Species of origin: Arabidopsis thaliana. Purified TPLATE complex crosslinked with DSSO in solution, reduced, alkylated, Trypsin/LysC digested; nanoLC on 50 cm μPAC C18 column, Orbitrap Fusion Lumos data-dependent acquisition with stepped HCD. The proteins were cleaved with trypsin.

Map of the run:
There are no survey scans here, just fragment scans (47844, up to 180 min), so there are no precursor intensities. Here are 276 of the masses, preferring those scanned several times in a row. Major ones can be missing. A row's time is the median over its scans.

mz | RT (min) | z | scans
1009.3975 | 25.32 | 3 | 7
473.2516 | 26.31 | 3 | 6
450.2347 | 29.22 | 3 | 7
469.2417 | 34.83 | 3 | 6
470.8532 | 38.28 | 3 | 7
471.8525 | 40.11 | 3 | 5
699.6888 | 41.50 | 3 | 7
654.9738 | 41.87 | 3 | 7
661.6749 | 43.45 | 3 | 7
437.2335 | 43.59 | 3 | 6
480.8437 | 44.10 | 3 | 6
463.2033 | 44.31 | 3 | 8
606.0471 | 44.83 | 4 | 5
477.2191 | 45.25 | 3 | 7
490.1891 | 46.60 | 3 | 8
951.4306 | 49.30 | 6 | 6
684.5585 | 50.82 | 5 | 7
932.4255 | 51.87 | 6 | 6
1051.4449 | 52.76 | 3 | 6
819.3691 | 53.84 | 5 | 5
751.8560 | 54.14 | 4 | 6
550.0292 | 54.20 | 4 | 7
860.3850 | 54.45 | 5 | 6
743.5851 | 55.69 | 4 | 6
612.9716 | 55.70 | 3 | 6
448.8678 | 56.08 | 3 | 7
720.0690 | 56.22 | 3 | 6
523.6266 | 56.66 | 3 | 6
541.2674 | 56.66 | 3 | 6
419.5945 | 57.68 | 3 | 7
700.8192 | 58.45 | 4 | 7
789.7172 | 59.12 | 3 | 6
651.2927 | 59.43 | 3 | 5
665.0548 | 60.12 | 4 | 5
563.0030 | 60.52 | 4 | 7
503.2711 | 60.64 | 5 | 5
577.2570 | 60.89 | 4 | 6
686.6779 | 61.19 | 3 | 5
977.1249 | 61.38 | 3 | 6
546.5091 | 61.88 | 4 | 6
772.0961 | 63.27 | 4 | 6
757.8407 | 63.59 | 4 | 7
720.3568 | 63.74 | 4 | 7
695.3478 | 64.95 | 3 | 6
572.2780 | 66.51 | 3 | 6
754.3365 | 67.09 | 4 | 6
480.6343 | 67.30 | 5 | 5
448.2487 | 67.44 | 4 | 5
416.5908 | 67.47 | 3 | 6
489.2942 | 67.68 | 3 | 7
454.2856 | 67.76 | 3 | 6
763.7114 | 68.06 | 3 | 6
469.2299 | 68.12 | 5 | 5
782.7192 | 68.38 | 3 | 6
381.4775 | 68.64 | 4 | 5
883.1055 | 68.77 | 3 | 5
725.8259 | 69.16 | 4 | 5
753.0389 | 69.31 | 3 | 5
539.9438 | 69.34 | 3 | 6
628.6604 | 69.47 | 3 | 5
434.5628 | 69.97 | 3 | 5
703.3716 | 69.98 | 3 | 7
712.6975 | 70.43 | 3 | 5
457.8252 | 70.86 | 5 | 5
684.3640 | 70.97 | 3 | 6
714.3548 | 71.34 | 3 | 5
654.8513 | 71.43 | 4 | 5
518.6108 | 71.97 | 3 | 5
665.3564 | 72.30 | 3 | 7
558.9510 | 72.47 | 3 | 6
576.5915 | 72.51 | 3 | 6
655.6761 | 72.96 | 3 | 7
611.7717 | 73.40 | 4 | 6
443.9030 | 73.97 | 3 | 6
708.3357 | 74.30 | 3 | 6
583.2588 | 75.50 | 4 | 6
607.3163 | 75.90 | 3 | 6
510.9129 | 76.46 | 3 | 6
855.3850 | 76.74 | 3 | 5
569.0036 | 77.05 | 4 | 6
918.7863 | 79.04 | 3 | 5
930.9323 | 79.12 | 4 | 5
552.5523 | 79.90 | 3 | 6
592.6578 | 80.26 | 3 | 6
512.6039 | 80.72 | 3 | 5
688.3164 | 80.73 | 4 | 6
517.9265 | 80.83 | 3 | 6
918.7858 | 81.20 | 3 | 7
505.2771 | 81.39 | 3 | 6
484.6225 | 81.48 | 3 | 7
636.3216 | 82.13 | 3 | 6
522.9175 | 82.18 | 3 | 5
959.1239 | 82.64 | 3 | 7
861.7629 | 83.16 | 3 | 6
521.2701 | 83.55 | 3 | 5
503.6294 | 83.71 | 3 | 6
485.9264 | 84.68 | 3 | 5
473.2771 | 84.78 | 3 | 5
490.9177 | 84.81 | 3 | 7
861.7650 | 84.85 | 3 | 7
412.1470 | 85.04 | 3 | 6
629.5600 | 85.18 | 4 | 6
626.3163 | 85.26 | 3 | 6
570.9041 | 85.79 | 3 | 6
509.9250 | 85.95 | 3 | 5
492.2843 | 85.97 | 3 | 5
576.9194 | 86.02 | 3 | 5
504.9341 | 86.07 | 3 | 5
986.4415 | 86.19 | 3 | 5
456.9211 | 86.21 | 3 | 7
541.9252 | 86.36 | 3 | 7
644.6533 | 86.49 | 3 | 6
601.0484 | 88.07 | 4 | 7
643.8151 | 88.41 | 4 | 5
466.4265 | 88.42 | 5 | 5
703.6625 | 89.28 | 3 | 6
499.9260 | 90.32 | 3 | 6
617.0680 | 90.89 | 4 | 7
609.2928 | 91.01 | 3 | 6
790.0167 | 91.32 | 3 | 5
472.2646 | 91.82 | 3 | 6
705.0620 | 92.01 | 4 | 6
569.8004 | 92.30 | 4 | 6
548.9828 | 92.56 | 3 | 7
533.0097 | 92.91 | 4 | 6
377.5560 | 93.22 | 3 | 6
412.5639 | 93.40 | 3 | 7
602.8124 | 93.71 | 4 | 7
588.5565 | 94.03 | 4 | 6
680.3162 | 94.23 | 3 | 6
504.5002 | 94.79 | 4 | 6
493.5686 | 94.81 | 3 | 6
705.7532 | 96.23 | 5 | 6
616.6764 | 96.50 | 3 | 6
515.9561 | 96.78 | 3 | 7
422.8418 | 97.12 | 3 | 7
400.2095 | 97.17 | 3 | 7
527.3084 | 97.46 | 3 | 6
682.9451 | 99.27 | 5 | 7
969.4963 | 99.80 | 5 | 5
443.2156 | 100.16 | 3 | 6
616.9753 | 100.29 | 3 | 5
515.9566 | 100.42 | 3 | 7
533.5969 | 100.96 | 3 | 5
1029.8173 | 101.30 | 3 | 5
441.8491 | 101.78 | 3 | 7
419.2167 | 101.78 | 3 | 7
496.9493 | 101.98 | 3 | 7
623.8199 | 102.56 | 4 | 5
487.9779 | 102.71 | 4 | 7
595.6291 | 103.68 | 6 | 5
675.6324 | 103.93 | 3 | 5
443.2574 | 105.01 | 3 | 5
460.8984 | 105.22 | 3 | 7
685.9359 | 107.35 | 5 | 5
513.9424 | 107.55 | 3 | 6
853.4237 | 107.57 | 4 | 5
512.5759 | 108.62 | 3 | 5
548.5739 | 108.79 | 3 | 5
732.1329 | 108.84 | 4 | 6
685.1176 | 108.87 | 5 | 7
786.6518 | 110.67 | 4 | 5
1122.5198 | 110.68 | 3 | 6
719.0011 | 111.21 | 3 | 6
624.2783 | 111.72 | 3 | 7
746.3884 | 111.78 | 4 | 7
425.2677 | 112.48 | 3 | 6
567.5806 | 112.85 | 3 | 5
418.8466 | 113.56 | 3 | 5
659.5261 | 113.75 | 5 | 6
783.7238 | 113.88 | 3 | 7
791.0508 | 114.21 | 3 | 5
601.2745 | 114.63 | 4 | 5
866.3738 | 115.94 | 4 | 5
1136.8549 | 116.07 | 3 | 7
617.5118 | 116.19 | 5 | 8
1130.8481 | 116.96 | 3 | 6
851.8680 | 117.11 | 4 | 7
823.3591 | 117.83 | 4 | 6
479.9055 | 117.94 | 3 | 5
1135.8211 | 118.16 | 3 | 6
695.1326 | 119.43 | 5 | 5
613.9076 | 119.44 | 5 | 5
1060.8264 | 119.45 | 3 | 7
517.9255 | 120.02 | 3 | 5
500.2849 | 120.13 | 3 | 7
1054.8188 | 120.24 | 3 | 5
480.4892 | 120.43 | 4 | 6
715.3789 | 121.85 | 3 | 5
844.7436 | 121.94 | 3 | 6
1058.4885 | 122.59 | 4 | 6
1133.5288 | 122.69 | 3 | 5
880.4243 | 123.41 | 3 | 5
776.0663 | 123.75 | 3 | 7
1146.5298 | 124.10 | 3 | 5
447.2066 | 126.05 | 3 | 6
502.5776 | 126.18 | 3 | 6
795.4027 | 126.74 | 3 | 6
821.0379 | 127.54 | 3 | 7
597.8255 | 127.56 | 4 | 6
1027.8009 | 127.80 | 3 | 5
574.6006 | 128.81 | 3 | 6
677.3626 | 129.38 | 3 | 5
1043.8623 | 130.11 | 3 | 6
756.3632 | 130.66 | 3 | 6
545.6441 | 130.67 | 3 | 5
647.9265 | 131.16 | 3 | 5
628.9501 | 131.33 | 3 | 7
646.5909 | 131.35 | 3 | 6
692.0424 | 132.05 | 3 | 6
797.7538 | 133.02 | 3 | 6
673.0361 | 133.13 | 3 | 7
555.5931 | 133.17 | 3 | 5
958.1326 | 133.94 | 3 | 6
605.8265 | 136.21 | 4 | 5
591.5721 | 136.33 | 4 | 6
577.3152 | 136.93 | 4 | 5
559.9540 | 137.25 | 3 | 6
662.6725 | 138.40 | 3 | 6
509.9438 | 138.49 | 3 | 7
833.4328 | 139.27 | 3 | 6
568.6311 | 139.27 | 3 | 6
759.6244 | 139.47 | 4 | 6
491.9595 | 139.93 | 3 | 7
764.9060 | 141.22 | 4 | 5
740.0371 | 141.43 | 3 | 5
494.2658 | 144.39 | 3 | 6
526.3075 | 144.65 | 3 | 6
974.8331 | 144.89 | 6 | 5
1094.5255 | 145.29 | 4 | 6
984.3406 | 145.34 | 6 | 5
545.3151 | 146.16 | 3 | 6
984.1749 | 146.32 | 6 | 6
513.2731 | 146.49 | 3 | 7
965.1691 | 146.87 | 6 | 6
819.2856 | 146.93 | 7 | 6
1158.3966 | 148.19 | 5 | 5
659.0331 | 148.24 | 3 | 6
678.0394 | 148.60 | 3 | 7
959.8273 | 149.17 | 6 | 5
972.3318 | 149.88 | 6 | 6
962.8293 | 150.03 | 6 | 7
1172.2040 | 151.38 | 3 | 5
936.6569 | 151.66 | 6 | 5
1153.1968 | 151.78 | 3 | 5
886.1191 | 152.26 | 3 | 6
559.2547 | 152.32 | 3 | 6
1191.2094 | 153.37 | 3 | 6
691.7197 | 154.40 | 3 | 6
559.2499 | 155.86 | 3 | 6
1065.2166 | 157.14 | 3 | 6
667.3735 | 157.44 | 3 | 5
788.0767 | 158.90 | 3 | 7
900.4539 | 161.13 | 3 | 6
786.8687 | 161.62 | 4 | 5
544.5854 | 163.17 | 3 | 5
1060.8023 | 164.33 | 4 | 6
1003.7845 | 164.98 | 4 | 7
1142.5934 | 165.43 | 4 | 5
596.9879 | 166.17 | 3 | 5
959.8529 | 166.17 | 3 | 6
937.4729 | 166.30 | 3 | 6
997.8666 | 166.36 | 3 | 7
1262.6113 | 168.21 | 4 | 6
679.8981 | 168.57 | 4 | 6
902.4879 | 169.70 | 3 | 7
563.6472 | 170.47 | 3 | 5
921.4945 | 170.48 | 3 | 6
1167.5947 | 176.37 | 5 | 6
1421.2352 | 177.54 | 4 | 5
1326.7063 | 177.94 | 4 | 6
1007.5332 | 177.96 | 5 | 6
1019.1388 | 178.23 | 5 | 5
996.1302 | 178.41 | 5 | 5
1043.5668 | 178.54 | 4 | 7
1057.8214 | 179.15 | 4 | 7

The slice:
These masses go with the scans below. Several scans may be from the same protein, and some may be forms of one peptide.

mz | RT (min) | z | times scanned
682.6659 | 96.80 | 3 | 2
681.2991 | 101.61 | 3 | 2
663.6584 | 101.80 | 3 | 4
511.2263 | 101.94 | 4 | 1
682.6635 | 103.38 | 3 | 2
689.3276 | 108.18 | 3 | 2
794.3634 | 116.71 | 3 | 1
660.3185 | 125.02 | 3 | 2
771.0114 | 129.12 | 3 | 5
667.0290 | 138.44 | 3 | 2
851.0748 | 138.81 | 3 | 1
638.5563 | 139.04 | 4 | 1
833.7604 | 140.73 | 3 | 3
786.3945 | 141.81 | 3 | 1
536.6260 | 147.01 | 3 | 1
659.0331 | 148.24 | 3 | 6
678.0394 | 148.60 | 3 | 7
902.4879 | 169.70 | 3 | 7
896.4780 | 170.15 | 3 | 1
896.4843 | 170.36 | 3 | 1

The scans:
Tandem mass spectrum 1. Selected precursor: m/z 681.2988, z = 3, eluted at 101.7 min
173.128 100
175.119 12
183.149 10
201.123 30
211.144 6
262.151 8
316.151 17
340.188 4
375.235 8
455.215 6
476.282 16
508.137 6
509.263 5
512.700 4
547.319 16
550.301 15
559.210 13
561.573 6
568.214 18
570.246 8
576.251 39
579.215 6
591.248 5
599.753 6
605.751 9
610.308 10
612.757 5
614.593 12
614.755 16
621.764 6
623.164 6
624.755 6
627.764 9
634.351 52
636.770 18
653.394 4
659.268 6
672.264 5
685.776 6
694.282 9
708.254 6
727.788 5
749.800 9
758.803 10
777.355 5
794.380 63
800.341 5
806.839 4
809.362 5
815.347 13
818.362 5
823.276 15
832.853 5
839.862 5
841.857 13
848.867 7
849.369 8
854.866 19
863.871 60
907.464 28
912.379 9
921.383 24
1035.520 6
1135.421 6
Proposed peptide: SIDPLEDPSQLC[+57.0215]SATLSR with an iron(III) ion in place of three protons (+52.911 Da); the site is not settled
Conf.: 90%
From: Transducin/WD40 repeat-like superfamily protein (AN1_LOCUS15418, A0A654FHP1)
Explained peaks:
| m/z | ion |
|---|---|
| 173.128 | a2+ |
| 175.119 | y1+ |
| 183.149 | internal PL-CO |
| 201.123 | b2+ |
| 211.144 | internal PL |
| 262.151 | y2+ |
| 316.151 | b3+ |
| 340.188 | internal PLE |
| 375.235 | y3+ |
| 455.215 | internal DPLE |
| 476.282 | y4+ |
| 509.263 | y9-H2O++ |
| 547.319 | y5+ |
| 576.251 | y15+++ |
| 610.308 | y11++ |
| 614.593 | y16+++ |
| 634.351 | y6+ |
| 694.282 | y12++ |
| 749.800 | y13-H2O++ |
| 758.803 | y13++ |
| 777.355 | y7-NH3+ |
| 794.380 | y7+ |
| 806.839 | y14-NH3++ |
| 815.347 | y14++ |
| 823.276 | b7+ |
| 854.866 | y15-H2O++ |
| 863.871 | y15++ |
| 907.464 | y8+ |
| 912.379 | y16-H2O++ |
| 921.383 | y16++ |
| 1035.520 | y9+ |
| 1135.421 | b10+ |

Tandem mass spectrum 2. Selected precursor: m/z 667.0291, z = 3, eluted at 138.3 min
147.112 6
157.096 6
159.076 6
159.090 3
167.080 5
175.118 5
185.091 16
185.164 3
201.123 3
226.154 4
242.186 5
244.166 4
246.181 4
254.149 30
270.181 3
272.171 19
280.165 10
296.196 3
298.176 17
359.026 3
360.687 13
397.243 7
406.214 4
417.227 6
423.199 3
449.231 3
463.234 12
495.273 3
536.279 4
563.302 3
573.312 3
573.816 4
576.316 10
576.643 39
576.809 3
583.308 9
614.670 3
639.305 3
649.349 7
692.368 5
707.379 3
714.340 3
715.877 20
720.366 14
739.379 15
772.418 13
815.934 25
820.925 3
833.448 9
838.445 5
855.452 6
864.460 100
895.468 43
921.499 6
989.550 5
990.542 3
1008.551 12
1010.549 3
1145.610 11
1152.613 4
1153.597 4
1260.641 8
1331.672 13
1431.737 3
Proposed peptide: GTIPSIVADHIGVYLGC[+57.0215]VK
Conf.: 99%
From: Transducin/WD40 repeat-like superfamily protein (AN1_LOCUS15418, A0A654FHP1)
Explained peaks:
| m/z | ion |
|---|---|
| 147.112 | y1+ |
| 157.096 | internal GV |
| 159.076 | b2+ |
| 167.080 | internal PS-H2O |
| 185.091 | internal PS |
| 201.123 | internal SI |
| 244.166 | a3+ |
| 246.181 | y2+ |
| 254.149 | b3-H2O+ |
| 270.181 | internal IGV |
| 280.165 | internal IPS-H2O |
| 298.176 | internal IPS |
| 397.243 | internal PSIV |
| 406.214 | y3+ |
| 423.199 | internal VADH |
| 463.234 | y4+ |
| 573.312 | y10++ |
| 573.816 | y10++ isotope |
| 576.316 | y5+ |
| 576.643 | y16+++ |
| 583.308 | internal PSIVAD |
| 715.877 | y13++ |
| 739.379 | y6+ |
| 772.418 | y14++ |
| 815.934 | y15++ |
| 838.445 | y7+ |
| 855.452 | y16-H2O++ |
| 864.460 | y16++ |
| 895.468 | y8+ |
| 1008.551 | y9+ |
| 1145.610 | y10+ |
| 1260.641 | y11+ |
| 1331.672 | y12+ |

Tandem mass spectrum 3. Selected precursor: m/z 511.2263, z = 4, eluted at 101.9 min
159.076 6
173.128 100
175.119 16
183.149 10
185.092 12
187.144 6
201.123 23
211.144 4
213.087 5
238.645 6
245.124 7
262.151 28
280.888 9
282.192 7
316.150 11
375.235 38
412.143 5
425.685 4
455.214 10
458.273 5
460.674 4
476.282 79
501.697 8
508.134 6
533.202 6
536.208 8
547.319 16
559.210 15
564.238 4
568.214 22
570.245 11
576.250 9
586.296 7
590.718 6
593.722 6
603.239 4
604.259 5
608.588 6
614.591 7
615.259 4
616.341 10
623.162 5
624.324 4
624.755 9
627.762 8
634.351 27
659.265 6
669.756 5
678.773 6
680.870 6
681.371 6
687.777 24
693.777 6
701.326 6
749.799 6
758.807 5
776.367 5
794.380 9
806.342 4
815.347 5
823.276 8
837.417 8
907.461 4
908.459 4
The same neutral mass as scan 1, in a different charge state and at about the same time. A modification may sit on another residue here, which would move the fragments between the two sites. The peaks in common include scan 1's y2+, y3+, y4+, y5+, y6+, y7+, y8+ and y14++.
Proposed peptide: SIDPLEDPSQLC[+57.0215]SATLSR plus an iron(III) ion in place of three protons (+52.911 Da), site not determined
Conf.: 90%
From: Transducin/WD40 repeat-like superfamily protein (AN1_LOCUS15418, A0A654FHP1)
Explained peaks:
| m/z | ion |
|---|---|
| 159.076 | internal SA |
| 173.128 | a2+ |
| 175.119 | y1+ |
| 183.149 | internal PL-CO |
| 185.092 | internal PS |
| 201.123 | b2+ |
| 211.144 | internal PL |
| 213.087 | internal DP |
| 238.645 | y4++ |
| 245.124 | y2-NH3+ |
| 262.151 | y2+ |
| 316.150 | b3+ |
| 375.235 | y3+ |
| 458.273 | y4-H2O+ |
| 476.282 | y4+ |
| 547.319 | y5+ |
| 616.341 | y6-H2O+ |
| 634.351 | y6+ |
| 749.799 | y13-H2O++ |
| 776.367 | y7-H2O+ |
| 794.380 | y7+ |
| 806.342 | y14-H2O++ |
| 815.347 | y14++ |
| 907.461 | y8+ |
| 908.459 | y8+ isotope |

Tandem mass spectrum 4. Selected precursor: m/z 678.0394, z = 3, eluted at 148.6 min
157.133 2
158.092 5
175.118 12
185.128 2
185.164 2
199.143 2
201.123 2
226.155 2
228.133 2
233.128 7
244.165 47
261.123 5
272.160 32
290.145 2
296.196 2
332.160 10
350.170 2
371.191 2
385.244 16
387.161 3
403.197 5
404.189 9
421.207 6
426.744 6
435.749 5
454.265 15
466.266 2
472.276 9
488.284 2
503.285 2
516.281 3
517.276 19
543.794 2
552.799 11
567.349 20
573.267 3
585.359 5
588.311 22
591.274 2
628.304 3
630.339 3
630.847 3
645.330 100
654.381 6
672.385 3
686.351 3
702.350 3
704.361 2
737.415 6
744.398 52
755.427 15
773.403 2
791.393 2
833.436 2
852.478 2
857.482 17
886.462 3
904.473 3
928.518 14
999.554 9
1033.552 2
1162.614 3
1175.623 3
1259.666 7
Proposed peptide: [+57.0215]-TILSISTPYAALVGALNDR
Conf.: 60%
From: Transducin/WD40 repeat-like superfamily protein (AN1_LOCUS15418, A0A654FHP1), if the peptide is right
Explained peaks:
| m/z | ion |
|---|---|
| 157.133 | internal AL-CO |
| 158.092 | y1-NH3+ |
| 175.118 | y1+ |
| 185.128 | internal AL |
| 201.123 | internal LS |
| 228.133 | internal LN |
| 233.128 | internal PY-CO |
| 244.165 | a2+ |
| 261.123 | internal PY |
| 272.160 | b2+ |
| 290.145 | y2+ |
| 332.160 | internal PYA |
| 385.244 | b3+ |
| 387.161 | y3-NH3+ |
| 403.197 | internal PYAA |
| 404.189 | y3+ |
| 454.265 | b4-H2O+ |
| 472.276 | b4+ |
| 516.281 | internal PYAAL |
| 517.276 | y4+ |
| 567.349 | b5-H2O+ |
| 585.359 | b5+ |
| 588.311 | y5+ |
| 628.304 | y6-NH3+ |
| 630.339 | y12++ |
| 645.330 | y6+ |
| 654.381 | b6-H2O+ |
| 672.385 | b6+ |
| 744.398 | y7+ |
| 755.427 | b7-H2O+ |
| 852.478 | b8-H2O+ |
| 857.482 | y8+ |
| 928.518 | y9+ |
| 999.554 | y10+ |
| 1033.552 | b9+ |
| 1162.614 | y11+ |
| 1175.623 | b11+ |
| 1259.666 | y12+ |

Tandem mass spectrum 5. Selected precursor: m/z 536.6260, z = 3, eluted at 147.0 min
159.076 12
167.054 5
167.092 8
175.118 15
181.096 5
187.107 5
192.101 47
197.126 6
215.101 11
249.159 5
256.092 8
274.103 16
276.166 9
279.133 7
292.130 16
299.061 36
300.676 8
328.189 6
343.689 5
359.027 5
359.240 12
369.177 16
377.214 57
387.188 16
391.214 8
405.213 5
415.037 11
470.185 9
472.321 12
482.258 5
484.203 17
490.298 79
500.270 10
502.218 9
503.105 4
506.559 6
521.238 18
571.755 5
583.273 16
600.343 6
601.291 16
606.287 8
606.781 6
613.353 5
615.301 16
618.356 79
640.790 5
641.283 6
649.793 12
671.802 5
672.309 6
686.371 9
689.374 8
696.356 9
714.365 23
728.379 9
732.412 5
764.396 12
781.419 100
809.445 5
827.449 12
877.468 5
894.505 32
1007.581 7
Proposed peptide: VDLSE[+57.0215]ILYQITTR
Conf.: 70%
From: Transducin/WD40 repeat-like superfamily protein (AN1_LOCUS15418, A0A654FHP1), if the peptide is right
Explained peaks:
| m/z | ion |
|---|---|
| 175.118 | y1+ |
| 187.107 | a2+ |
| 215.101 | b2+ |
| 256.092 | internal SE[+57.0215]-H2O |
| 274.103 | internal SE[+57.0215] |
| 276.166 | y2+ |
| 292.130 | internal YQ |
| 300.676 | y5-H2O++ |
| 328.189 | b3+ |
| 369.177 | internal LSE[+57.0215]-H2O |
| 377.214 | y3+ |
| 387.188 | internal LSE[+57.0215] |
| 391.214 | y6++ |
| 405.213 | internal LYQ |
| 490.298 | y4+ |
| 500.270 | internal LSE[+57.0215]I |
| 583.273 | b5-H2O+ |
| 600.343 | y5-H2O+ |
| 618.356 | y5+ |
| 686.371 | a6+ |
| 696.356 | b6-H2O+ |
| 714.365 | b6+ |
| 764.396 | y6-NH3+ |
| 781.419 | y6+ |
| 809.445 | b7-H2O+ |
| 827.449 | b7+ |
| 877.468 | y7-NH3+ |
| 894.505 | y7+ |
| 1007.581 | y8+ |

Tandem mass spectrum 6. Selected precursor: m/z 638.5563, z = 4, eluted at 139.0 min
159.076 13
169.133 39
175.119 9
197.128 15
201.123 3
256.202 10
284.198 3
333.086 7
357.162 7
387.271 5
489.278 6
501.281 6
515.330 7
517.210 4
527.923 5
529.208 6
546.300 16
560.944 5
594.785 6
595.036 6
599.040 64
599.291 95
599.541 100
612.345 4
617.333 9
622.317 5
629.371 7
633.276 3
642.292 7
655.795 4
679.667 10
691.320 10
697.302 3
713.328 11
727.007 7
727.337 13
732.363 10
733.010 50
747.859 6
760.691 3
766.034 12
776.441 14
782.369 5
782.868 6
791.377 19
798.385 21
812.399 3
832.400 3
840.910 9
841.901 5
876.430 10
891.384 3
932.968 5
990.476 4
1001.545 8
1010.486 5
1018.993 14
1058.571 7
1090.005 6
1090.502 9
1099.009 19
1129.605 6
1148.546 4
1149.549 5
Proposed peptide: no peptide assigned

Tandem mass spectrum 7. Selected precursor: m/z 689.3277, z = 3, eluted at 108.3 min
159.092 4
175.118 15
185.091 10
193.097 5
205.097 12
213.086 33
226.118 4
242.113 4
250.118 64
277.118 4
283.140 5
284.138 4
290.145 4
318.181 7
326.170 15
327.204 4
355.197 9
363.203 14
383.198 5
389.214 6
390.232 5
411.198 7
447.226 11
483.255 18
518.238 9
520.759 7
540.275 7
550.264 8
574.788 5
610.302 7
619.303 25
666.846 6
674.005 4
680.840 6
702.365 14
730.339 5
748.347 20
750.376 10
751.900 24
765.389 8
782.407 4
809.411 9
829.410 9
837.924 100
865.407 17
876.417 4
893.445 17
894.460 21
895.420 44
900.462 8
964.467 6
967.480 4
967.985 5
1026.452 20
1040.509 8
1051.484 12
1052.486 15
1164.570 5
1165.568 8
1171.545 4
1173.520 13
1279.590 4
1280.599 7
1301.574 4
Proposed peptide: PSGIQGPQQFMFETEVDR
Conf.: 99%
From: Transducin/WD40 repeat-like superfamily protein (AN1_LOCUS15418, A0A654FHP1)
Explained peaks:
| m/z | ion |
|---|---|
| 175.118 | y1+ |
| 185.091 | b2+ |
| 242.113 | b3+ |
| 283.140 | internal QGP |
| 290.145 | y2+ |
| 327.204 | a4+ |
| 355.197 | b4+ |
| 389.214 | y3+ |
| 411.198 | internal QGPQ |
| 483.255 | b5+ |
| 540.275 | b6+ |
| 619.303 | y5+ |
| 730.339 | y6-H2O+ |
| 748.347 | y6+ |
| 765.389 | b8+ |
| 876.417 | b9-NH3+ |
| 893.445 | b9+ |
| 895.420 | y7+ |
| 1026.452 | y8+ |
| 1040.509 | b10+ |
| 1171.545 | b11+ |
| 1173.520 | y9+ |
| 1301.574 | y10+ |

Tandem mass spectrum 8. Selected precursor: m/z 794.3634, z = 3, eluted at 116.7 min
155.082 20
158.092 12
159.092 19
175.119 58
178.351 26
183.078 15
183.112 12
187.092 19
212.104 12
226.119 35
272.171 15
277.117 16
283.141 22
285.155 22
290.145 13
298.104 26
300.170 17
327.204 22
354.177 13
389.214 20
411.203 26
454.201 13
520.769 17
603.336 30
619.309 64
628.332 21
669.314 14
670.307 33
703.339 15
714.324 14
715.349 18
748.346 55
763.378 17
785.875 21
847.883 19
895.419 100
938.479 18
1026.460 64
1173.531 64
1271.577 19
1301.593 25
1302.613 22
Against scan 7, the neutral mass is about 315.11 Da heavier. Shared peaks include that scan's y2+, y3+, y5+, y6+, y7+, y8+, y9+ and y10+. Shifted by that mass: scan 7's b4+ to 670.307 (b7+ here).
Proposed peptide: EADPSGIQGPQQFMFETEVDR
Conf.: 99%
From: Transducin/WD40 repeat-like superfamily protein (AN1_LOCUS15418, A0A654FHP1)
Explained peaks:
| m/z | ion |
|---|---|
| 155.082 | internal GP |
| 158.092 | y1-NH3+ |
| 175.119 | y1+ |
| 183.078 | b2-H2O+ |
| 226.119 | internal PQ |
| 277.117 | internal FE |
| 283.141 | internal QGP |
| 290.145 | y2+ |
| 298.104 | b3-H2O+ |
| 354.177 | internal PQQ |
| 389.214 | y3+ |
| 411.203 | internal QGPQ |
| 619.309 | y5+ |
| 670.307 | b7+ |
| 748.346 | y6+ |
| 847.883 | y14-NH3++ |
| 895.419 | y7+ |
| 1026.460 | y8+ |
| 1173.531 | y9+ |
| 1301.593 | y10+ |

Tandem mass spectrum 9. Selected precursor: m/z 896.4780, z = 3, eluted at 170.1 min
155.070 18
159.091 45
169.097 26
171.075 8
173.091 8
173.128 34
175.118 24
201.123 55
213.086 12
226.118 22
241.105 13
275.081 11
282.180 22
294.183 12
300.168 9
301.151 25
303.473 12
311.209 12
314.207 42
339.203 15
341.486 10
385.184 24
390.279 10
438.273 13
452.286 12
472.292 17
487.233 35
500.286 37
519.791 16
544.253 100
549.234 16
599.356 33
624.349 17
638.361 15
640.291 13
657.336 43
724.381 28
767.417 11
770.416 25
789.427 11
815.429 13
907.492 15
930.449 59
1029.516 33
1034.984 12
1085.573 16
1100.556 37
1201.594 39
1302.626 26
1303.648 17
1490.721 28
Proposed peptide: SLLWVGPALLFSTTTAVC[+57.0215]LLGWD[-18.0106]GK
Conf.: 85%
From: Transducin/WD40 repeat-like superfamily protein (AN1_LOCUS15418, A0A654FHP1)
Explained peaks:
| m/z | ion |
|---|---|
| 159.091 | W immonium |
| 169.097 | internal PA |
| 173.091 | internal TA |
| 173.128 | a2+ |
| 201.123 | b2+ |
| 226.118 | internal GPA |
| 282.180 | internal PAL |
| 300.168 | internal LW |
| 301.151 | y3+ |
| 314.207 | b3+ |
| 339.203 | internal GPAL |
| 472.292 | a4+ |
| 487.233 | y4+ |
| 500.286 | b4+ |
| 544.253 | y5+ |
| 599.356 | b5+ |
| 638.361 | b6-H2O+ |
| 657.336 | y6+ |
| 770.416 | y7+ |
| 930.449 | y8+ |
| 1029.516 | y9+ |
| 1085.573 | y21-H2O++ |
| 1100.556 | y10+ |
| 1201.594 | y11+ |
| 1490.721 | y14+ |

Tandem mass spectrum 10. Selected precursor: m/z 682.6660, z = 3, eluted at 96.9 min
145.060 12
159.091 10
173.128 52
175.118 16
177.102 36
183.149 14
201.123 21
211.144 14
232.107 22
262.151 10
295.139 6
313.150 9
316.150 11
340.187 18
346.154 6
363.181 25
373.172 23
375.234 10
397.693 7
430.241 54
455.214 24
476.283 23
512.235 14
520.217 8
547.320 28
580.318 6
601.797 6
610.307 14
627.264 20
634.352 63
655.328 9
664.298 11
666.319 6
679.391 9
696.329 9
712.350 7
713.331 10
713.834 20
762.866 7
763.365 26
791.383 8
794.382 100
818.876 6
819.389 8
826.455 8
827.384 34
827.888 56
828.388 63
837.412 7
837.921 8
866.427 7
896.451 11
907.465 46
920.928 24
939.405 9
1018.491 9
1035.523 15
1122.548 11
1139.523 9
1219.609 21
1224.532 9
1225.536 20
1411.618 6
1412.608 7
Proposed peptide: SID[+57.0215]PLEDPSQLC[+57.0215]SATLSR
Conf.: 40%
Next best: [+57.0215]-SIDPLEDPSQLC[+57.0215]SATLSR (15%); SIDPLED[+57.0215]PSQLC[+57.0215]SATLSR (10%); SIDPLE[+57.0215]DPSQLC[+57.0215]SATLSR (5%)
Too few site-determining ions to place the modification firmly.
From: Transducin/WD40 repeat-like superfamily protein (AN1_LOCUS15418, A0A654FHP1), if the peptide is right
Explained peaks for the first candidate:
| m/z | ion |
|---|---|
| 173.128 | a2+ |
| 175.118 | y1+ |
| 183.149 | internal PL-CO |
| 201.123 | b2+ |
| 211.144 | internal PL |
| 262.151 | y2+ |
| 295.139 | internal PSQ-H2O |
| 313.150 | internal PSQ |
| 340.187 | internal PLE |
| 373.172 | b3+ |
| 375.234 | y3+ |
| 397.693 | y7++ |
| 455.214 | internal PLED |
| 476.283 | y4+ |
| 512.235 | internal D[+57.0215]PLE |
| 547.320 | y5+ |
| 601.797 | y11-NH3++ |
| 610.307 | y11++ |
| 634.352 | y6+ |
| 712.350 | b6+ |
| 794.382 | y7+ |
| 827.384 | b7+ |
| 837.412 | y15++ |
| 837.921 | y15++ isotope |
| 907.465 | y8+ |
| 1018.491 | y9-NH3+ |
| 1035.523 | y9+ |
| 1122.548 | y10+ |
| 1139.523 | b10+ |
| 1219.609 | y11+ |

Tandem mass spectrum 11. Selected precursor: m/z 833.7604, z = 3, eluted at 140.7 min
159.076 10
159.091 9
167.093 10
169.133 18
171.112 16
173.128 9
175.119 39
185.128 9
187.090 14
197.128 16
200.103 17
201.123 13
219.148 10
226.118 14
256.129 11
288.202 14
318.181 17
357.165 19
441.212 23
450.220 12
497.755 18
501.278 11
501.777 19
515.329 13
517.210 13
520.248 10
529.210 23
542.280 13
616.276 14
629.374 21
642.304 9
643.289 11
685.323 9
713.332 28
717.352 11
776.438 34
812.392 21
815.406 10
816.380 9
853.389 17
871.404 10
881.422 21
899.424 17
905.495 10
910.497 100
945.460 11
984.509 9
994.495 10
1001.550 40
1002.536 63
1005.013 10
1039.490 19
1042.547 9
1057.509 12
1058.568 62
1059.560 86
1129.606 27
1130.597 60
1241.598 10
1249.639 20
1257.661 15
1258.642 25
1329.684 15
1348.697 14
Proposed peptide: SAPVC[+57.0215]GDLAVSLAQAGPQ[+0.9840]FNQVLR
Conf.: 90%
From: Transducin/WD40 repeat-like superfamily protein (AN1_LOCUS15418, A0A654FHP1)
Explained peaks:
| m/z | ion |
|---|---|
| 159.076 | b2+ |
| 175.119 | y1+ |
| 226.118 | internal AGP |
| 256.129 | b3+ |
| 288.202 | y2+ |
| 501.777 | y8++ |
| 515.329 | y4+ |
| 529.210 | internal PVC[+57.0215]GD |
| 616.276 | internal PQ[+0.9840]FNQ |
| 629.374 | y5+ |
| 776.438 | y6+ |
| 853.389 | b9-H2O+ |
| 871.404 | b9+ |
| 905.495 | y7+ |
| 984.509 | y19-NH3++ |
| 1002.536 | y8+ |
| 1039.490 | b11-H2O+ |
| 1057.509 | b11+ |
| 1059.560 | y9+ |
| 1130.597 | y10+ |
| 1258.642 | y11+ |
| 1329.684 | y12+ |

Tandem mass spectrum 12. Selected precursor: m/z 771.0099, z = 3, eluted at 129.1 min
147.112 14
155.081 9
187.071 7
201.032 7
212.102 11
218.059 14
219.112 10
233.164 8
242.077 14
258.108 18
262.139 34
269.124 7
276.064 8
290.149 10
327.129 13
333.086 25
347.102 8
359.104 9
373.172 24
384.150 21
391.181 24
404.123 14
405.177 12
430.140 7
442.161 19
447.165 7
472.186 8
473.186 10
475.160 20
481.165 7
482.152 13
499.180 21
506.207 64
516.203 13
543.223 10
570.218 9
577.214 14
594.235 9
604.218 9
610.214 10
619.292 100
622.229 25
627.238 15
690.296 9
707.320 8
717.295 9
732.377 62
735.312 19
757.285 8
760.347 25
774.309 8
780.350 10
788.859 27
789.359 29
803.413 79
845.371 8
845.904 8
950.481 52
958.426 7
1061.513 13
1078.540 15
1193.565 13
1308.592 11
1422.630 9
Proposed peptide: GC[+57.0215]DAAFIGPNDDQFAILDEDK
Conf.: 99%
From: Transducin/WD40 repeat-like superfamily protein (AN1_LOCUS15418, A0A654FHP1)
Explained peaks:
| m/z | ion |
|---|---|
| 147.112 | y1+ |
| 155.081 | internal GP |
| 187.071 | internal DA |
| 212.102 | internal PN |
| 218.059 | b2+ |
| 219.112 | internal AF |
| 258.108 | internal DAA |
| 262.139 | y2+ |
| 269.124 | internal GPN |
| 276.064 | internal C[+57.0215]D |
| 290.149 | internal AAF |
| 327.129 | internal PND |
| 333.086 | b3+ |
| 347.102 | internal C[+57.0215]DA |
| 373.172 | y3-H2O+ |
| 384.150 | internal GPND |
| 391.181 | y3+ |
| 404.123 | b4+ |
| 405.177 | internal DAAF |
| 447.165 | a5+ |
| 473.186 | internal LDED |
| 475.160 | b5+ |
| 506.207 | y4+ |
| 570.218 | internal PNDDQ |
| 594.235 | a6+ |
| 604.218 | b6-H2O+ |
| 619.292 | y5+ |
| 622.229 | b6+ |
| 707.320 | a7+ |
| 717.295 | b7-H2O+ |
| 732.377 | y6+ |
| 735.312 | b7+ |
| 760.347 | y13++ |
| 780.350 | y14-NH3++ |
| 788.859 | y14++ |
| 789.359 | y14++ isotope |
| 803.413 | y7+ |
| 950.481 | y8+ |
| 1061.513 | y9-NH3+ |
| 1078.540 | y9+ |
| 1193.565 | y10+ |
| 1308.592 | y11+ |
| 1422.630 | y12+ |

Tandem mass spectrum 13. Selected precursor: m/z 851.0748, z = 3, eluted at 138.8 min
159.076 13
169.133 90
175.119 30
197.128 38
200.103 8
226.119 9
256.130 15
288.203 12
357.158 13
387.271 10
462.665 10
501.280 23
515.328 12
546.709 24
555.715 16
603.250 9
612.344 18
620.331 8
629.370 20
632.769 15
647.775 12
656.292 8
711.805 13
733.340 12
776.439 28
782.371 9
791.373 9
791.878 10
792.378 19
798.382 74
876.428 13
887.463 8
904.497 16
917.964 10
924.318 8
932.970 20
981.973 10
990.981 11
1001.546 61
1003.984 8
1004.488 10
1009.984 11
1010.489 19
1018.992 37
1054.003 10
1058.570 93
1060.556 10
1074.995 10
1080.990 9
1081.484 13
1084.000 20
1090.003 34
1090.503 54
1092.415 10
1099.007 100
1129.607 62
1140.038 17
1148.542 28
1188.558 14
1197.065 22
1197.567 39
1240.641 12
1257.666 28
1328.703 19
Proposed peptide: none found

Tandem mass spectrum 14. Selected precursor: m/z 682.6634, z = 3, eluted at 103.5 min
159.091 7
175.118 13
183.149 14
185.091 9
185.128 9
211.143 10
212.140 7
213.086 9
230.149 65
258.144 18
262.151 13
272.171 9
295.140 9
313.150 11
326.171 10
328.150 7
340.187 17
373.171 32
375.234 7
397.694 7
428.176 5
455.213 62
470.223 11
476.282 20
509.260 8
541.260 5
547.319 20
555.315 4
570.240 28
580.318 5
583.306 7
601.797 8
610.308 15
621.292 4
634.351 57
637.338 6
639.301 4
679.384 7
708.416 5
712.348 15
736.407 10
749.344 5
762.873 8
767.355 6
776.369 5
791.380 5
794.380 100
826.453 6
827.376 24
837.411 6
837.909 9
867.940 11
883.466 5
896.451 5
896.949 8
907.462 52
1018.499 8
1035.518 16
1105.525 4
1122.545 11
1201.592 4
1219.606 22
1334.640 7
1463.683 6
Against scan 3, the neutral mass is about 4.09 Da heavier. Shared peaks include that scan's y1+, y2+, y3+, y4+, y5+, y6+, y7+ and y8+.
Proposed peptide: [+57.0215]-SIDPLEDPSQLC[+57.0215]SATLSR
Conf.: 65%
From: Transducin/WD40 repeat-like superfamily protein (AN1_LOCUS15418, A0A654FHP1), if the peptide is right
Explained peaks:
| m/z | ion |
|---|---|
| 175.118 | y1+ |
| 183.149 | internal PL-CO |
| 185.091 | internal PS |
| 211.143 | internal PL |
| 213.086 | internal DP |
| 230.149 | a2+ |
| 258.144 | b2+ |
| 262.151 | y2+ |
| 295.140 | internal PSQ-H2O |
| 313.150 | internal PSQ |
| 326.171 | internal IDP |
| 340.187 | internal PLE |
| 373.171 | b3+ |
| 375.234 | y3+ |
| 397.694 | y7++ |
| 428.176 | internal DPSQ |
| 455.213 | internal DPLE |
| 470.223 | b4+ |
| 476.282 | y4+ |
| 509.260 | y9-H2O++ |
| 547.319 | y5+ |
| 555.315 | a5+ |
| 583.306 | b5+ |
| 601.797 | y11-NH3++ |
| 610.308 | y11++ |
| 634.351 | y6+ |
| 639.301 | internal PLEDPS |
| 712.348 | b6+ |
| 776.369 | y7-H2O+ |
| 794.380 | y7+ |
| 827.376 | b7+ |
| 837.411 | y15++ |
| 837.909 | y15++ isotope |
| 907.462 | y8+ |
| 1018.499 | y9-NH3+ |
| 1035.518 | y9+ |
| 1105.525 | y10-NH3+ |
| 1122.545 | y10+ |
| 1201.592 | y11-H2O+ |
| 1219.606 | y11+ |
| 1334.640 | y12+ |
| 1463.683 | y13+ |

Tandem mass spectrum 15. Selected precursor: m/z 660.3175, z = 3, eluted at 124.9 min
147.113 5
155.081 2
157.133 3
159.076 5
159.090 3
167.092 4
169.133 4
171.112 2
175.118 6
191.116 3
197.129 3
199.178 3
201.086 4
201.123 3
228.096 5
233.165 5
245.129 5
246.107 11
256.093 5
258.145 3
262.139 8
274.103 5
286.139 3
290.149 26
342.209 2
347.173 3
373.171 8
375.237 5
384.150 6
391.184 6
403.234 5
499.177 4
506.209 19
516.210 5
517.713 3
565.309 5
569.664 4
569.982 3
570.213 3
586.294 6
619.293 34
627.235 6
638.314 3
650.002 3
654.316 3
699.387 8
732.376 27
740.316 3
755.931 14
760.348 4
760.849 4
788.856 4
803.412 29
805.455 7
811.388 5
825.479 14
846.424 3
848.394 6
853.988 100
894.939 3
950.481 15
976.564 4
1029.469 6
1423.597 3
Against scan 12, this peptide measures about 332.08 Da lighter. Shared peaks include scan 12's y3+, y4+, y5+, y6+, y7+, y8+, y13++ and y14++. Moved by the same mass: that scan's b6+ to 290.149 (b3+ here), b7+ to 403.234 (b4+ here).
Proposed peptide: AAFIGPNDDQFAILDEDK
Conf.: 99%
From: Transducin/WD40 repeat-like superfamily protein (AN1_LOCUS15418, A0A654FHP1)
Explained peaks:
| m/z | ion |
|---|---|
| 147.113 | y1+ |
| 262.139 | y2+ |
| 290.149 | b3+ |
| 347.173 | internal QFA |
| 373.171 | y3-H2O+ |
| 375.237 | a4+ |
| 384.150 | internal GPND |
| 391.184 | y3+ |
| 403.234 | b4+ |
| 506.209 | y4+ |
| 570.213 | internal PNDDQ |
| 619.293 | y5+ |
| 654.316 | p-H2O+++ |
| 732.376 | y6+ |
| 760.348 | y13++ |
| 760.849 | y13++ isotope |
| 788.856 | y14++ |
| 803.412 | y7+ |
| 950.481 | y8+ |
| 1029.469 | b10+ |

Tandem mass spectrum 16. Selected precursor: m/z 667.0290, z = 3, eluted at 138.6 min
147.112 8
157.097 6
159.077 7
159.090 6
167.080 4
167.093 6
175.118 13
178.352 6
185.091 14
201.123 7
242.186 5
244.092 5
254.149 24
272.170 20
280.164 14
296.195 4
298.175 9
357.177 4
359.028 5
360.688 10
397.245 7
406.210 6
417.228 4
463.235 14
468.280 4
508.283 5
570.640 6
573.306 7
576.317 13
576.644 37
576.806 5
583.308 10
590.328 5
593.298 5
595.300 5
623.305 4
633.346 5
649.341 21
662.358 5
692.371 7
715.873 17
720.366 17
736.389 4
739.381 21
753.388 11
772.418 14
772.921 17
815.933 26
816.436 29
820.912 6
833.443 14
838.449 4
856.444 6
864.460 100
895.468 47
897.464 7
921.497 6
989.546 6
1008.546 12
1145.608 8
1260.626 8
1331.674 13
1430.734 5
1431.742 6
The same precursor as scan 2 and at about the same time. Recurring here: that scan's y10++, y11+, y12+, y13++, y14++, y15++, y16++ and y16+++.
Proposed peptide: GTIPSIVADHIGVYLGC[+57.0215]VK
Conf.: 99%
From: Transducin/WD40 repeat-like superfamily protein (AN1_LOCUS15418, A0A654FHP1)
Explained peaks:
| m/z | ion |
|---|---|
| 147.112 | y1+ |
| 157.097 | internal GV |
| 159.077 | b2+ |
| 167.080 | internal PS-H2O |
| 185.091 | internal PS |
| 201.123 | internal SI |
| 254.149 | b3-H2O+ |
| 280.164 | internal IPS-H2O |
| 298.175 | internal IPS |
| 397.245 | internal PSIV |
| 406.210 | y3+ |
| 463.235 | y4+ |
| 468.280 | internal PSIVA |
| 573.306 | y10++ |
| 576.317 | y5+ |
| 576.644 | y16+++ |
| 583.308 | internal PSIVAD |
| 715.873 | y13++ |
| 739.381 | y6+ |
| 772.418 | y14++ |
| 772.921 | y14++ isotope |
| 815.933 | y15++ |
| 816.436 | y15++ isotope |
| 838.449 | y7+ |
| 864.460 | y16++ |
| 895.468 | y8+ |
| 1008.546 | y9+ |
| 1145.608 | y10+ |
| 1260.626 | y11+ |
| 1331.674 | y12+ |
| 1430.734 | y13+ |
| 1431.742 | y13+ isotope |

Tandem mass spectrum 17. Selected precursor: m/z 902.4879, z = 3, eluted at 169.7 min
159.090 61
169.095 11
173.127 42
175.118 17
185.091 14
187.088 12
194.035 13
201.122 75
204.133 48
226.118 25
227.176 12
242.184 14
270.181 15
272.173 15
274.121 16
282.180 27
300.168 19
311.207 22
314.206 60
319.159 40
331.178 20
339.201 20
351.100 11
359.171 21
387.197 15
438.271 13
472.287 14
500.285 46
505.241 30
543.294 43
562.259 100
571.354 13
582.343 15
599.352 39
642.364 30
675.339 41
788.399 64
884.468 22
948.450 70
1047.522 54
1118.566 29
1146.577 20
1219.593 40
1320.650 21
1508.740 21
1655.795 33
Compared with scan 9, this peptide measures about 18.03 Da heavier. Shared peaks include scan 9's b2+, b3+, b4+ and b5+. Moved by the same mass: that scan's y10+ to 1118.566, y14+ to 1508.740.
Proposed peptide: SLLWVGPALLFSTTTAVC[+57.0215]LLGWDGK
Conf.: 99%
From: Transducin/WD40 repeat-like superfamily protein (AN1_LOCUS15418, A0A654FHP1)
Explained peaks:
| m/z | ion |
|---|---|
| 159.090 | W immonium |
| 169.095 | internal PA |
| 173.127 | a2+ |
| 201.122 | b2+ |
| 204.133 | y2+ |
| 226.118 | internal GPA |
| 227.176 | internal LL |
| 272.173 | internal LW-CO |
| 274.121 | internal C[+57.0215]L |
| 282.180 | internal PAL |
| 300.168 | internal LW |
| 314.206 | b3+ |
| 319.159 | y3+ |
| 339.201 | internal GPAL |
| 472.287 | a4+ |
| 500.285 | b4+ |
| 505.241 | y4+ |
| 562.259 | y5+ |
| 571.354 | a5+ |
| 599.352 | b5+ |
| 675.339 | y6+ |
| 948.450 | y8+ |
| 1047.522 | y9+ |
| 1118.566 | y10+ |
| 1219.593 | y11+ |
| 1320.650 | y12+ |
| 1508.740 | y14+ |
| 1655.795 | y15+ |

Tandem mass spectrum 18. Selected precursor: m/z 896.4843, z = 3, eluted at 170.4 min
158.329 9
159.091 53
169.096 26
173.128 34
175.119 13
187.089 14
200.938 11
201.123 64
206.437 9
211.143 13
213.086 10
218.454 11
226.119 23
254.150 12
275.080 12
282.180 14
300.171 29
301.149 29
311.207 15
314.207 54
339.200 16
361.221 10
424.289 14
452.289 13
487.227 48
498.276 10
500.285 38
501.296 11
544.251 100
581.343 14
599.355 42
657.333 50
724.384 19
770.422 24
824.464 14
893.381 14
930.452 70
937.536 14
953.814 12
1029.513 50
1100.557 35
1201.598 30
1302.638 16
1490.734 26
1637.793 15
Same precursor as scan 9 and at about the same time. Shared peaks include that scan's y5+, y6+, y7+, y8+, y9+, y10+, y11+ and y14+.
Proposed peptide: SLLWVGPALLFSTTTAVC[+57.0215]LLGWD[-18.0106]GK
Conf.: 85%
From: Transducin/WD40 repeat-like superfamily protein (AN1_LOCUS15418, A0A654FHP1)
Explained peaks:
| m/z | ion |
|---|---|
| 159.091 | W immonium |
| 169.096 | internal PA |
| 173.128 | a2+ |
| 201.123 | b2+ |
| 226.119 | internal GPA |
| 254.150 | internal VGP |
| 282.180 | internal PAL |
| 300.171 | internal LW |
| 301.149 | y3+ |
| 314.207 | b3+ |
| 339.200 | internal GPAL |
| 487.227 | y4+ |
| 500.285 | b4+ |
| 544.251 | y5+ |
| 581.343 | b5-H2O+ |
| 599.355 | b5+ |
| 657.333 | y6+ |
| 770.422 | y7+ |
| 824.464 | b8+ |
| 930.452 | y8+ |
| 937.536 | b9+ |
| 1029.513 | y9+ |
| 1100.557 | y10+ |
| 1201.598 | y11+ |
| 1302.638 | y12+ |
| 1490.734 | y14+ |
| 1637.793 | y15+ |

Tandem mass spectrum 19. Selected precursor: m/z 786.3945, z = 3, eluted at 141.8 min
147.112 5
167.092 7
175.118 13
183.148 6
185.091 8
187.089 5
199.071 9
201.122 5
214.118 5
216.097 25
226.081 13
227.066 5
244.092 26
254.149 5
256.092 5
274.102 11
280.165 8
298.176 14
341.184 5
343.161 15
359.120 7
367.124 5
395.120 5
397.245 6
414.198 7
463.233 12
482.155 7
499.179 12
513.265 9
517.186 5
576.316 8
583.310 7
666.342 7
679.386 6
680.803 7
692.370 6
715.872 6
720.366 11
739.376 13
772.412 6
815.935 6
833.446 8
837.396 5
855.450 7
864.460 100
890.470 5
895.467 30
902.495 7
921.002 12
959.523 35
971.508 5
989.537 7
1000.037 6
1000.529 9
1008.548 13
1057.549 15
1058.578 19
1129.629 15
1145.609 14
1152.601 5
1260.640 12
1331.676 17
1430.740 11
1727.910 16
Relative to scan 2, the neutral mass is about 358.10 Da heavier. Shared peaks include that scan's y9+, y10+, y11+, y12+, y13++, y14++, y15++ and y16++.
Proposed peptide: NEDGTIPSIVADHIGVYLGC[+57.0215]VK
Conf.: 99%
From: Transducin/WD40 repeat-like superfamily protein (AN1_LOCUS15418, A0A654FHP1)
Explained peaks:
| m/z | ion |
|---|---|
| 147.112 | y1+ |
| 185.091 | internal PS |
| 201.122 | internal SI |
| 216.097 | a2+ |
| 226.081 | b2-H2O+ |
| 227.066 | b2-NH3+ |
| 244.092 | b2+ |
| 256.092 | internal DGT-H2O |
| 274.102 | internal DGT |
| 280.165 | internal IPS-H2O |
| 298.176 | internal IPS |
| 359.120 | b3+ |
| 397.245 | internal PSIV |
| 463.233 | y4+ |
| 499.179 | b5-H2O+ |
| 517.186 | b5+ |
| 576.316 | y5+ |
| 583.310 | internal PSIVAD |
| 666.342 | y12++ |
| 715.872 | y13++ |
| 739.376 | y6+ |
| 772.412 | y14++ |
| 815.935 | y15++ |
| 855.450 | y16-H2O++ |
| 864.460 | y16++ |
| 895.467 | y8+ |
| 921.002 | y17++ |
| 1000.037 | y19++ |
| 1008.548 | y9+ |
| 1057.549 | y20++ |
| 1145.609 | y10+ |
| 1260.640 | y11+ |
| 1331.676 | y12+ |
| 1430.740 | y13+ |
| 1727.910 | y16+ |

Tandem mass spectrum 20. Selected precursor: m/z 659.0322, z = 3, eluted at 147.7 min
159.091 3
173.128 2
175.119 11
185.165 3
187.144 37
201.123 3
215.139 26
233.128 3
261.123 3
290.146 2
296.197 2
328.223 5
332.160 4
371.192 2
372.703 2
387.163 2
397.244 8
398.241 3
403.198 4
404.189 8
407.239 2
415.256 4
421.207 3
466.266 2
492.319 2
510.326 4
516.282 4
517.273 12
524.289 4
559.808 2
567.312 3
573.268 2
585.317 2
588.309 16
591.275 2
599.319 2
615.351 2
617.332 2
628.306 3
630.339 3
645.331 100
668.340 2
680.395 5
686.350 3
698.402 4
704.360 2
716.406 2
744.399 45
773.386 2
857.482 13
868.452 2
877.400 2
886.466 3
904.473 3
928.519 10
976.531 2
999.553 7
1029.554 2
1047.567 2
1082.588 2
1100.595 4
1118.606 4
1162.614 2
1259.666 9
Proposed peptide: TILSISTPYAALVGALNDR
Conf.: 99%
From: Transducin/WD40 repeat-like superfamily protein (AN1_LOCUS15418, A0A654FHP1)
Explained peaks:
| m/z | ion |
|---|---|
| 173.128 | internal LS-CO |
| 175.119 | y1+ |
| 187.144 | a2+ |
| 201.123 | internal LS |
| 215.139 | b2+ |
| 233.128 | internal PY-CO |
| 261.123 | internal PY |
| 290.146 | y2+ |
| 328.223 | b3+ |
| 332.160 | internal PYA |
| 372.703 | y7++ |
| 387.163 | y3-NH3+ |
| 397.244 | b4-H2O+ |
| 403.198 | internal PYAA |
| 404.189 | y3+ |
| 415.256 | b4+ |
| 510.326 | b5-H2O+ |
| 516.282 | internal PYAAL |
| 517.273 | y4+ |
| 588.309 | y5+ |
| 615.351 | internal PYAALV |
| 628.306 | y6-NH3+ |
| 630.339 | y12++ |
| 645.331 | y6+ |
| 698.402 | b7-H2O+ |
| 744.399 | y7+ |
| 857.482 | y8+ |
| 928.519 | y9+ |
| 976.531 | b9+ |
| 999.553 | y10+ |
| 1029.554 | b10-H2O+ |
| 1047.567 | b10+ |
| 1100.595 | b11-H2O+ |
| 1118.606 | b11+ |
| 1162.614 | y11+ |
| 1259.666 | y12+ |

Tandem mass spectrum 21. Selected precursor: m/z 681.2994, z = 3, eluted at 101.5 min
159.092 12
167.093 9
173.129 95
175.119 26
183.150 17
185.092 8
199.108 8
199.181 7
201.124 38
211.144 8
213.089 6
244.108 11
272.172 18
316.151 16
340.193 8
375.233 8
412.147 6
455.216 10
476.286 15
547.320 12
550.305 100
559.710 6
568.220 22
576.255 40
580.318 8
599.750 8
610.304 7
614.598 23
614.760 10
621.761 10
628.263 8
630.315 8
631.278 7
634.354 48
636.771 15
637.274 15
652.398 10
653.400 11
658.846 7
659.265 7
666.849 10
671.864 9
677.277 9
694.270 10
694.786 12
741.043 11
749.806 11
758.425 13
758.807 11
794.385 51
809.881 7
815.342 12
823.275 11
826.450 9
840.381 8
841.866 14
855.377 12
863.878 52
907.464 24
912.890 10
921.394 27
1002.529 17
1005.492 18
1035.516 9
The same neutral mass as scan 3, in a different charge state and at about the same time. A modification may sit on another residue here, which would move the fragments between the two sites. The peaks in common include scan 3's y1+, y3+, y4+, y5+, y6+, y7+, y8+ and y14++.
Proposed peptide: SIDPLEDPSQLC[+57.0215]SATLSR and an iron(III) ion in place of three protons (+52.911 Da), position not fixed by the fragments
Conf.: 90%
From: Transducin/WD40 repeat-like superfamily protein (AN1_LOCUS15418, A0A654FHP1)
Explained peaks:
| m/z | ion |
|---|---|
| 173.129 | a2+ |
| 175.119 | y1+ |
| 183.150 | internal PL-CO |
| 185.092 | internal PS |
| 201.124 | b2+ |
| 211.144 | internal PL |
| 213.089 | internal DP |
| 316.151 | b3+ |
| 375.233 | y3+ |
| 455.216 | internal DPLE |
| 476.286 | y4+ |
| 547.320 | y5+ |
| 610.304 | y11++ |
| 634.354 | y6+ |
| 694.270 | y12++ |
| 749.806 | y13-H2O++ |
| 758.807 | y13++ |
| 794.385 | y7+ |
| 815.342 | y14++ |
| 823.275 | b7+ |
| 863.878 | y15++ |
| 907.464 | y8+ |
| 921.394 | y16++ |
| 1035.516 | y9+ |

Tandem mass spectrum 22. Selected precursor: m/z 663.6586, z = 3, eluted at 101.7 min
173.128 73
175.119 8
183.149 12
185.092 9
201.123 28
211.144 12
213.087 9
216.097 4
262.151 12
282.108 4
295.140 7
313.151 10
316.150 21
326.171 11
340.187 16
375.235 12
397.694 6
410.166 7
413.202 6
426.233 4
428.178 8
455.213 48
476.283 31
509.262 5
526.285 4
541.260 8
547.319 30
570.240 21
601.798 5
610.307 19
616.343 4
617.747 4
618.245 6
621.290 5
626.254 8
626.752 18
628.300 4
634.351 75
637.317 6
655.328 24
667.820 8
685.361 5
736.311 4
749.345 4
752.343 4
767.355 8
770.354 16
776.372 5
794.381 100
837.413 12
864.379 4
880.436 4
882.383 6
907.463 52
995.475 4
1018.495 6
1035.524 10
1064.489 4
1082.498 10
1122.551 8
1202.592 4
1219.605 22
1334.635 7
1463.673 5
Against scan 1, the neutral mass is about 52.92 Da lighter. The peaks in common include scan 1's y3+, y4+, y5+, y6+, y7+, y8+, y9+ and y11++. Shifted by that mass, divided by the ion's charge: that scan's b7+ to 770.354, b10+ to 1082.498, y12++ to 667.820, y15++ to 837.413.
Proposed peptide: SIDPLEDPSQLC[+57.0215]SATLSR
Conf.: 99%
From: Transducin/WD40 repeat-like superfamily protein (AN1_LOCUS15418, A0A654FHP1)
Explained peaks:
| m/z | ion |
|---|---|
| 173.128 | a2+ |
| 175.119 | y1+ |
| 183.149 | internal PL-CO |
| 185.092 | internal PS |
| 201.123 | b2+ |
| 211.144 | internal PL |
| 213.087 | internal DP |
| 216.097 | internal SQ |
| 262.151 | y2+ |
| 295.140 | internal PSQ-H2O |
| 313.151 | internal PSQ |
| 316.150 | b3+ |
| 326.171 | internal IDP |
| 340.187 | internal PLE |
| 375.235 | y3+ |
| 397.694 | y7++ |
| 413.202 | b4+ |
| 426.233 | internal PSQL |
| 428.178 | internal DPSQ |
| 455.213 | internal DPLE |
| 476.283 | y4+ |
| 509.262 | y9-H2O++ |
| 526.285 | b5+ |
| 547.319 | y5+ |
| 601.798 | y11-NH3++ |
| 610.307 | y11++ |
| 616.343 | y6-H2O+ |
| 634.351 | y6+ |
| 637.317 | b6-H2O+ |
| 655.328 | b6+ |
| 667.820 | y12++ |
| 752.343 | b7-H2O+ |
| 770.354 | b7+ |
| 776.372 | y7-H2O+ |
| 794.381 | y7+ |
| 837.413 | y15++ |
| 907.463 | y8+ |
| 1018.495 | y9-NH3+ |
| 1035.524 | y9+ |
| 1064.489 | b10-H2O+ |
| 1082.498 | b10+ |
| 1122.551 | y10+ |
| 1202.592 | y11-NH3+ |
| 1219.605 | y11+ |
| 1334.635 | y12+ |
| 1463.673 | y13+ |

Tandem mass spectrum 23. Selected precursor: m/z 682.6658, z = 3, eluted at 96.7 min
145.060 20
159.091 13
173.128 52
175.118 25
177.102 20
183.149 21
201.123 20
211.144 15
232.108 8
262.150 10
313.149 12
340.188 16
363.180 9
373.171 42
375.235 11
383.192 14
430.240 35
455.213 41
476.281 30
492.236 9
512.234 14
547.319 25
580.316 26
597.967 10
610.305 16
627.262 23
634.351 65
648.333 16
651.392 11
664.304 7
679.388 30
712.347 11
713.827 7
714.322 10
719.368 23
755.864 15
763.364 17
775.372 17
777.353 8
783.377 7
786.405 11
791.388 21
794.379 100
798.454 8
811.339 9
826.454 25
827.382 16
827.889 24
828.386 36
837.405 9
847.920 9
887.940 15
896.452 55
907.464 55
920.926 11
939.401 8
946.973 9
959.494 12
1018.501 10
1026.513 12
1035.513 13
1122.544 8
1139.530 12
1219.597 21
Proposed peptide: [+57.0215]-SIDPLEDPSQLC[+57.0215]SATLSR
Conf.: 40%
Next best: SID[+57.0215]PLEDPSQLC[+57.0215]SATLSR (35%)
Too few site-determining ions to place the modification firmly.
From: Transducin/WD40 repeat-like superfamily protein (AN1_LOCUS15418, A0A654FHP1), if the peptide is right
Explained peaks for the first candidate:
| m/z | ion |
|---|---|
| 145.060 | b1+ |
| 175.118 | y1+ |
| 262.150 | y2+ |
| 313.149 | internal PSQ |
| 340.188 | internal PLE |
| 373.171 | b3+ |
| 375.235 | y3+ |
| 455.213 | internal DPLE |
| 476.281 | y4+ |
| 547.319 | y5+ |
| 610.305 | y11++ |
| 634.351 | y6+ |
| 712.347 | b6+ |
| 777.353 | y7-NH3+ |
| 794.379 | y7+ |
| 827.382 | b7+ |
| 837.405 | y15++ |
| 907.464 | y8+ |
| 1018.501 | y9-NH3+ |
| 1035.513 | y9+ |
| 1122.544 | y10+ |
| 1139.530 | b10+ |
| 1219.597 | y11+ |

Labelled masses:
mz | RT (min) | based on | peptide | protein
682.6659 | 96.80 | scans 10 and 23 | SID[+57.0215]PLEDPSQLC[+57.0215]SATLSR (only a guess) | Transducin/WD40 repeat-like superfamily protein (A0A654FHP1), if the peptide is right
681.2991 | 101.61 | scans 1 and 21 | SIDPLEDPSQLC[+57.0215]SATLSR plus an iron(III) ion in place of three protons (+52.911 Da), site not determined | Transducin/WD40 repeat-like superfamily protein (A0A654FHP1)
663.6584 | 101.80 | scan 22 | SIDPLEDPSQLC[+57.0215]SATLSR | Transducin/WD40 repeat-like superfamily protein (A0A654FHP1)
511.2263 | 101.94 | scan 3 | SIDPLEDPSQLC[+57.0215]SATLSR plus an iron(III) ion in place of three protons (+52.911 Da), site not determined | Transducin/WD40 repeat-like superfamily protein (A0A654FHP1)
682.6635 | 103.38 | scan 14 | [+57.0215]-SIDPLEDPSQLC[+57.0215]SATLSR (uncertain) | Transducin/WD40 repeat-like superfamily protein (A0A654FHP1), if the peptide is right
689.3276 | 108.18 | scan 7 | PSGIQGPQQFMFETEVDR | Transducin/WD40 repeat-like superfamily protein (A0A654FHP1)
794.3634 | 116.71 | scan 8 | EADPSGIQGPQQFMFETEVDR | Transducin/WD40 repeat-like superfamily protein (A0A654FHP1)
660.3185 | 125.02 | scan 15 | AAFIGPNDDQFAILDEDK | Transducin/WD40 repeat-like superfamily protein (A0A654FHP1)
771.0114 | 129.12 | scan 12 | GC[+57.0215]DAAFIGPNDDQFAILDEDK | Transducin/WD40 repeat-like superfamily protein (A0A654FHP1)
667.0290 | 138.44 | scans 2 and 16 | GTIPSIVADHIGVYLGC[+57.0215]VK | Transducin/WD40 repeat-like superfamily protein (A0A654FHP1)
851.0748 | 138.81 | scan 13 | no label | -
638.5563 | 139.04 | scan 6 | no label | -
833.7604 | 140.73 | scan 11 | SAPVC[+57.0215]GDLAVSLAQAGPQ[+0.9840]FNQVLR | Transducin/WD40 repeat-like superfamily protein (A0A654FHP1)
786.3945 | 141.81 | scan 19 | NEDGTIPSIVADHIGVYLGC[+57.0215]VK | Transducin/WD40 repeat-like superfamily protein (A0A654FHP1)
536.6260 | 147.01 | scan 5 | VDLSE[+57.0215]ILYQITTR (uncertain) | Transducin/WD40 repeat-like superfamily protein (A0A654FHP1), if the peptide is right
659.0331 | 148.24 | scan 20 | TILSISTPYAALVGALNDR | Transducin/WD40 repeat-like superfamily protein (A0A654FHP1)
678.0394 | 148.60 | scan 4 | [+57.0215]-TILSISTPYAALVGALNDR (uncertain) | Transducin/WD40 repeat-like superfamily protein (A0A654FHP1), if the peptide is right
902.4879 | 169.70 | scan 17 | SLLWVGPALLFSTTTAVC[+57.0215]LLGWDGK | Transducin/WD40 repeat-like superfamily protein (A0A654FHP1)
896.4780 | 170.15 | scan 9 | SLLWVGPALLFSTTTAVC[+57.0215]LLGWD[-18.0106]GK | Transducin/WD40 repeat-like superfamily protein (A0A654FHP1)
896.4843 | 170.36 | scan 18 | SLLWVGPALLFSTTTAVC[+57.0215]LLGWD[-18.0106]GK | Transducin/WD40 repeat-like superfamily protein (A0A654FHP1)

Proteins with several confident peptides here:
- Scans 1, 2, 3, 7, 8, 9, 11, 12, 15, 16, 17, 18, 19, 20, 21 and 22: 10 peptides of Transducin/WD40 repeat-like superfamily protein (AN1_LOCUS15418, A0A654FHP1). These scans cover residues 555-575, 605-625, 707-731, 734-752, 826-849, 1013-1034 and 1518-1535 of its 1584 residues. Scans 4, 5, 10, 14 and 23 may belong here too.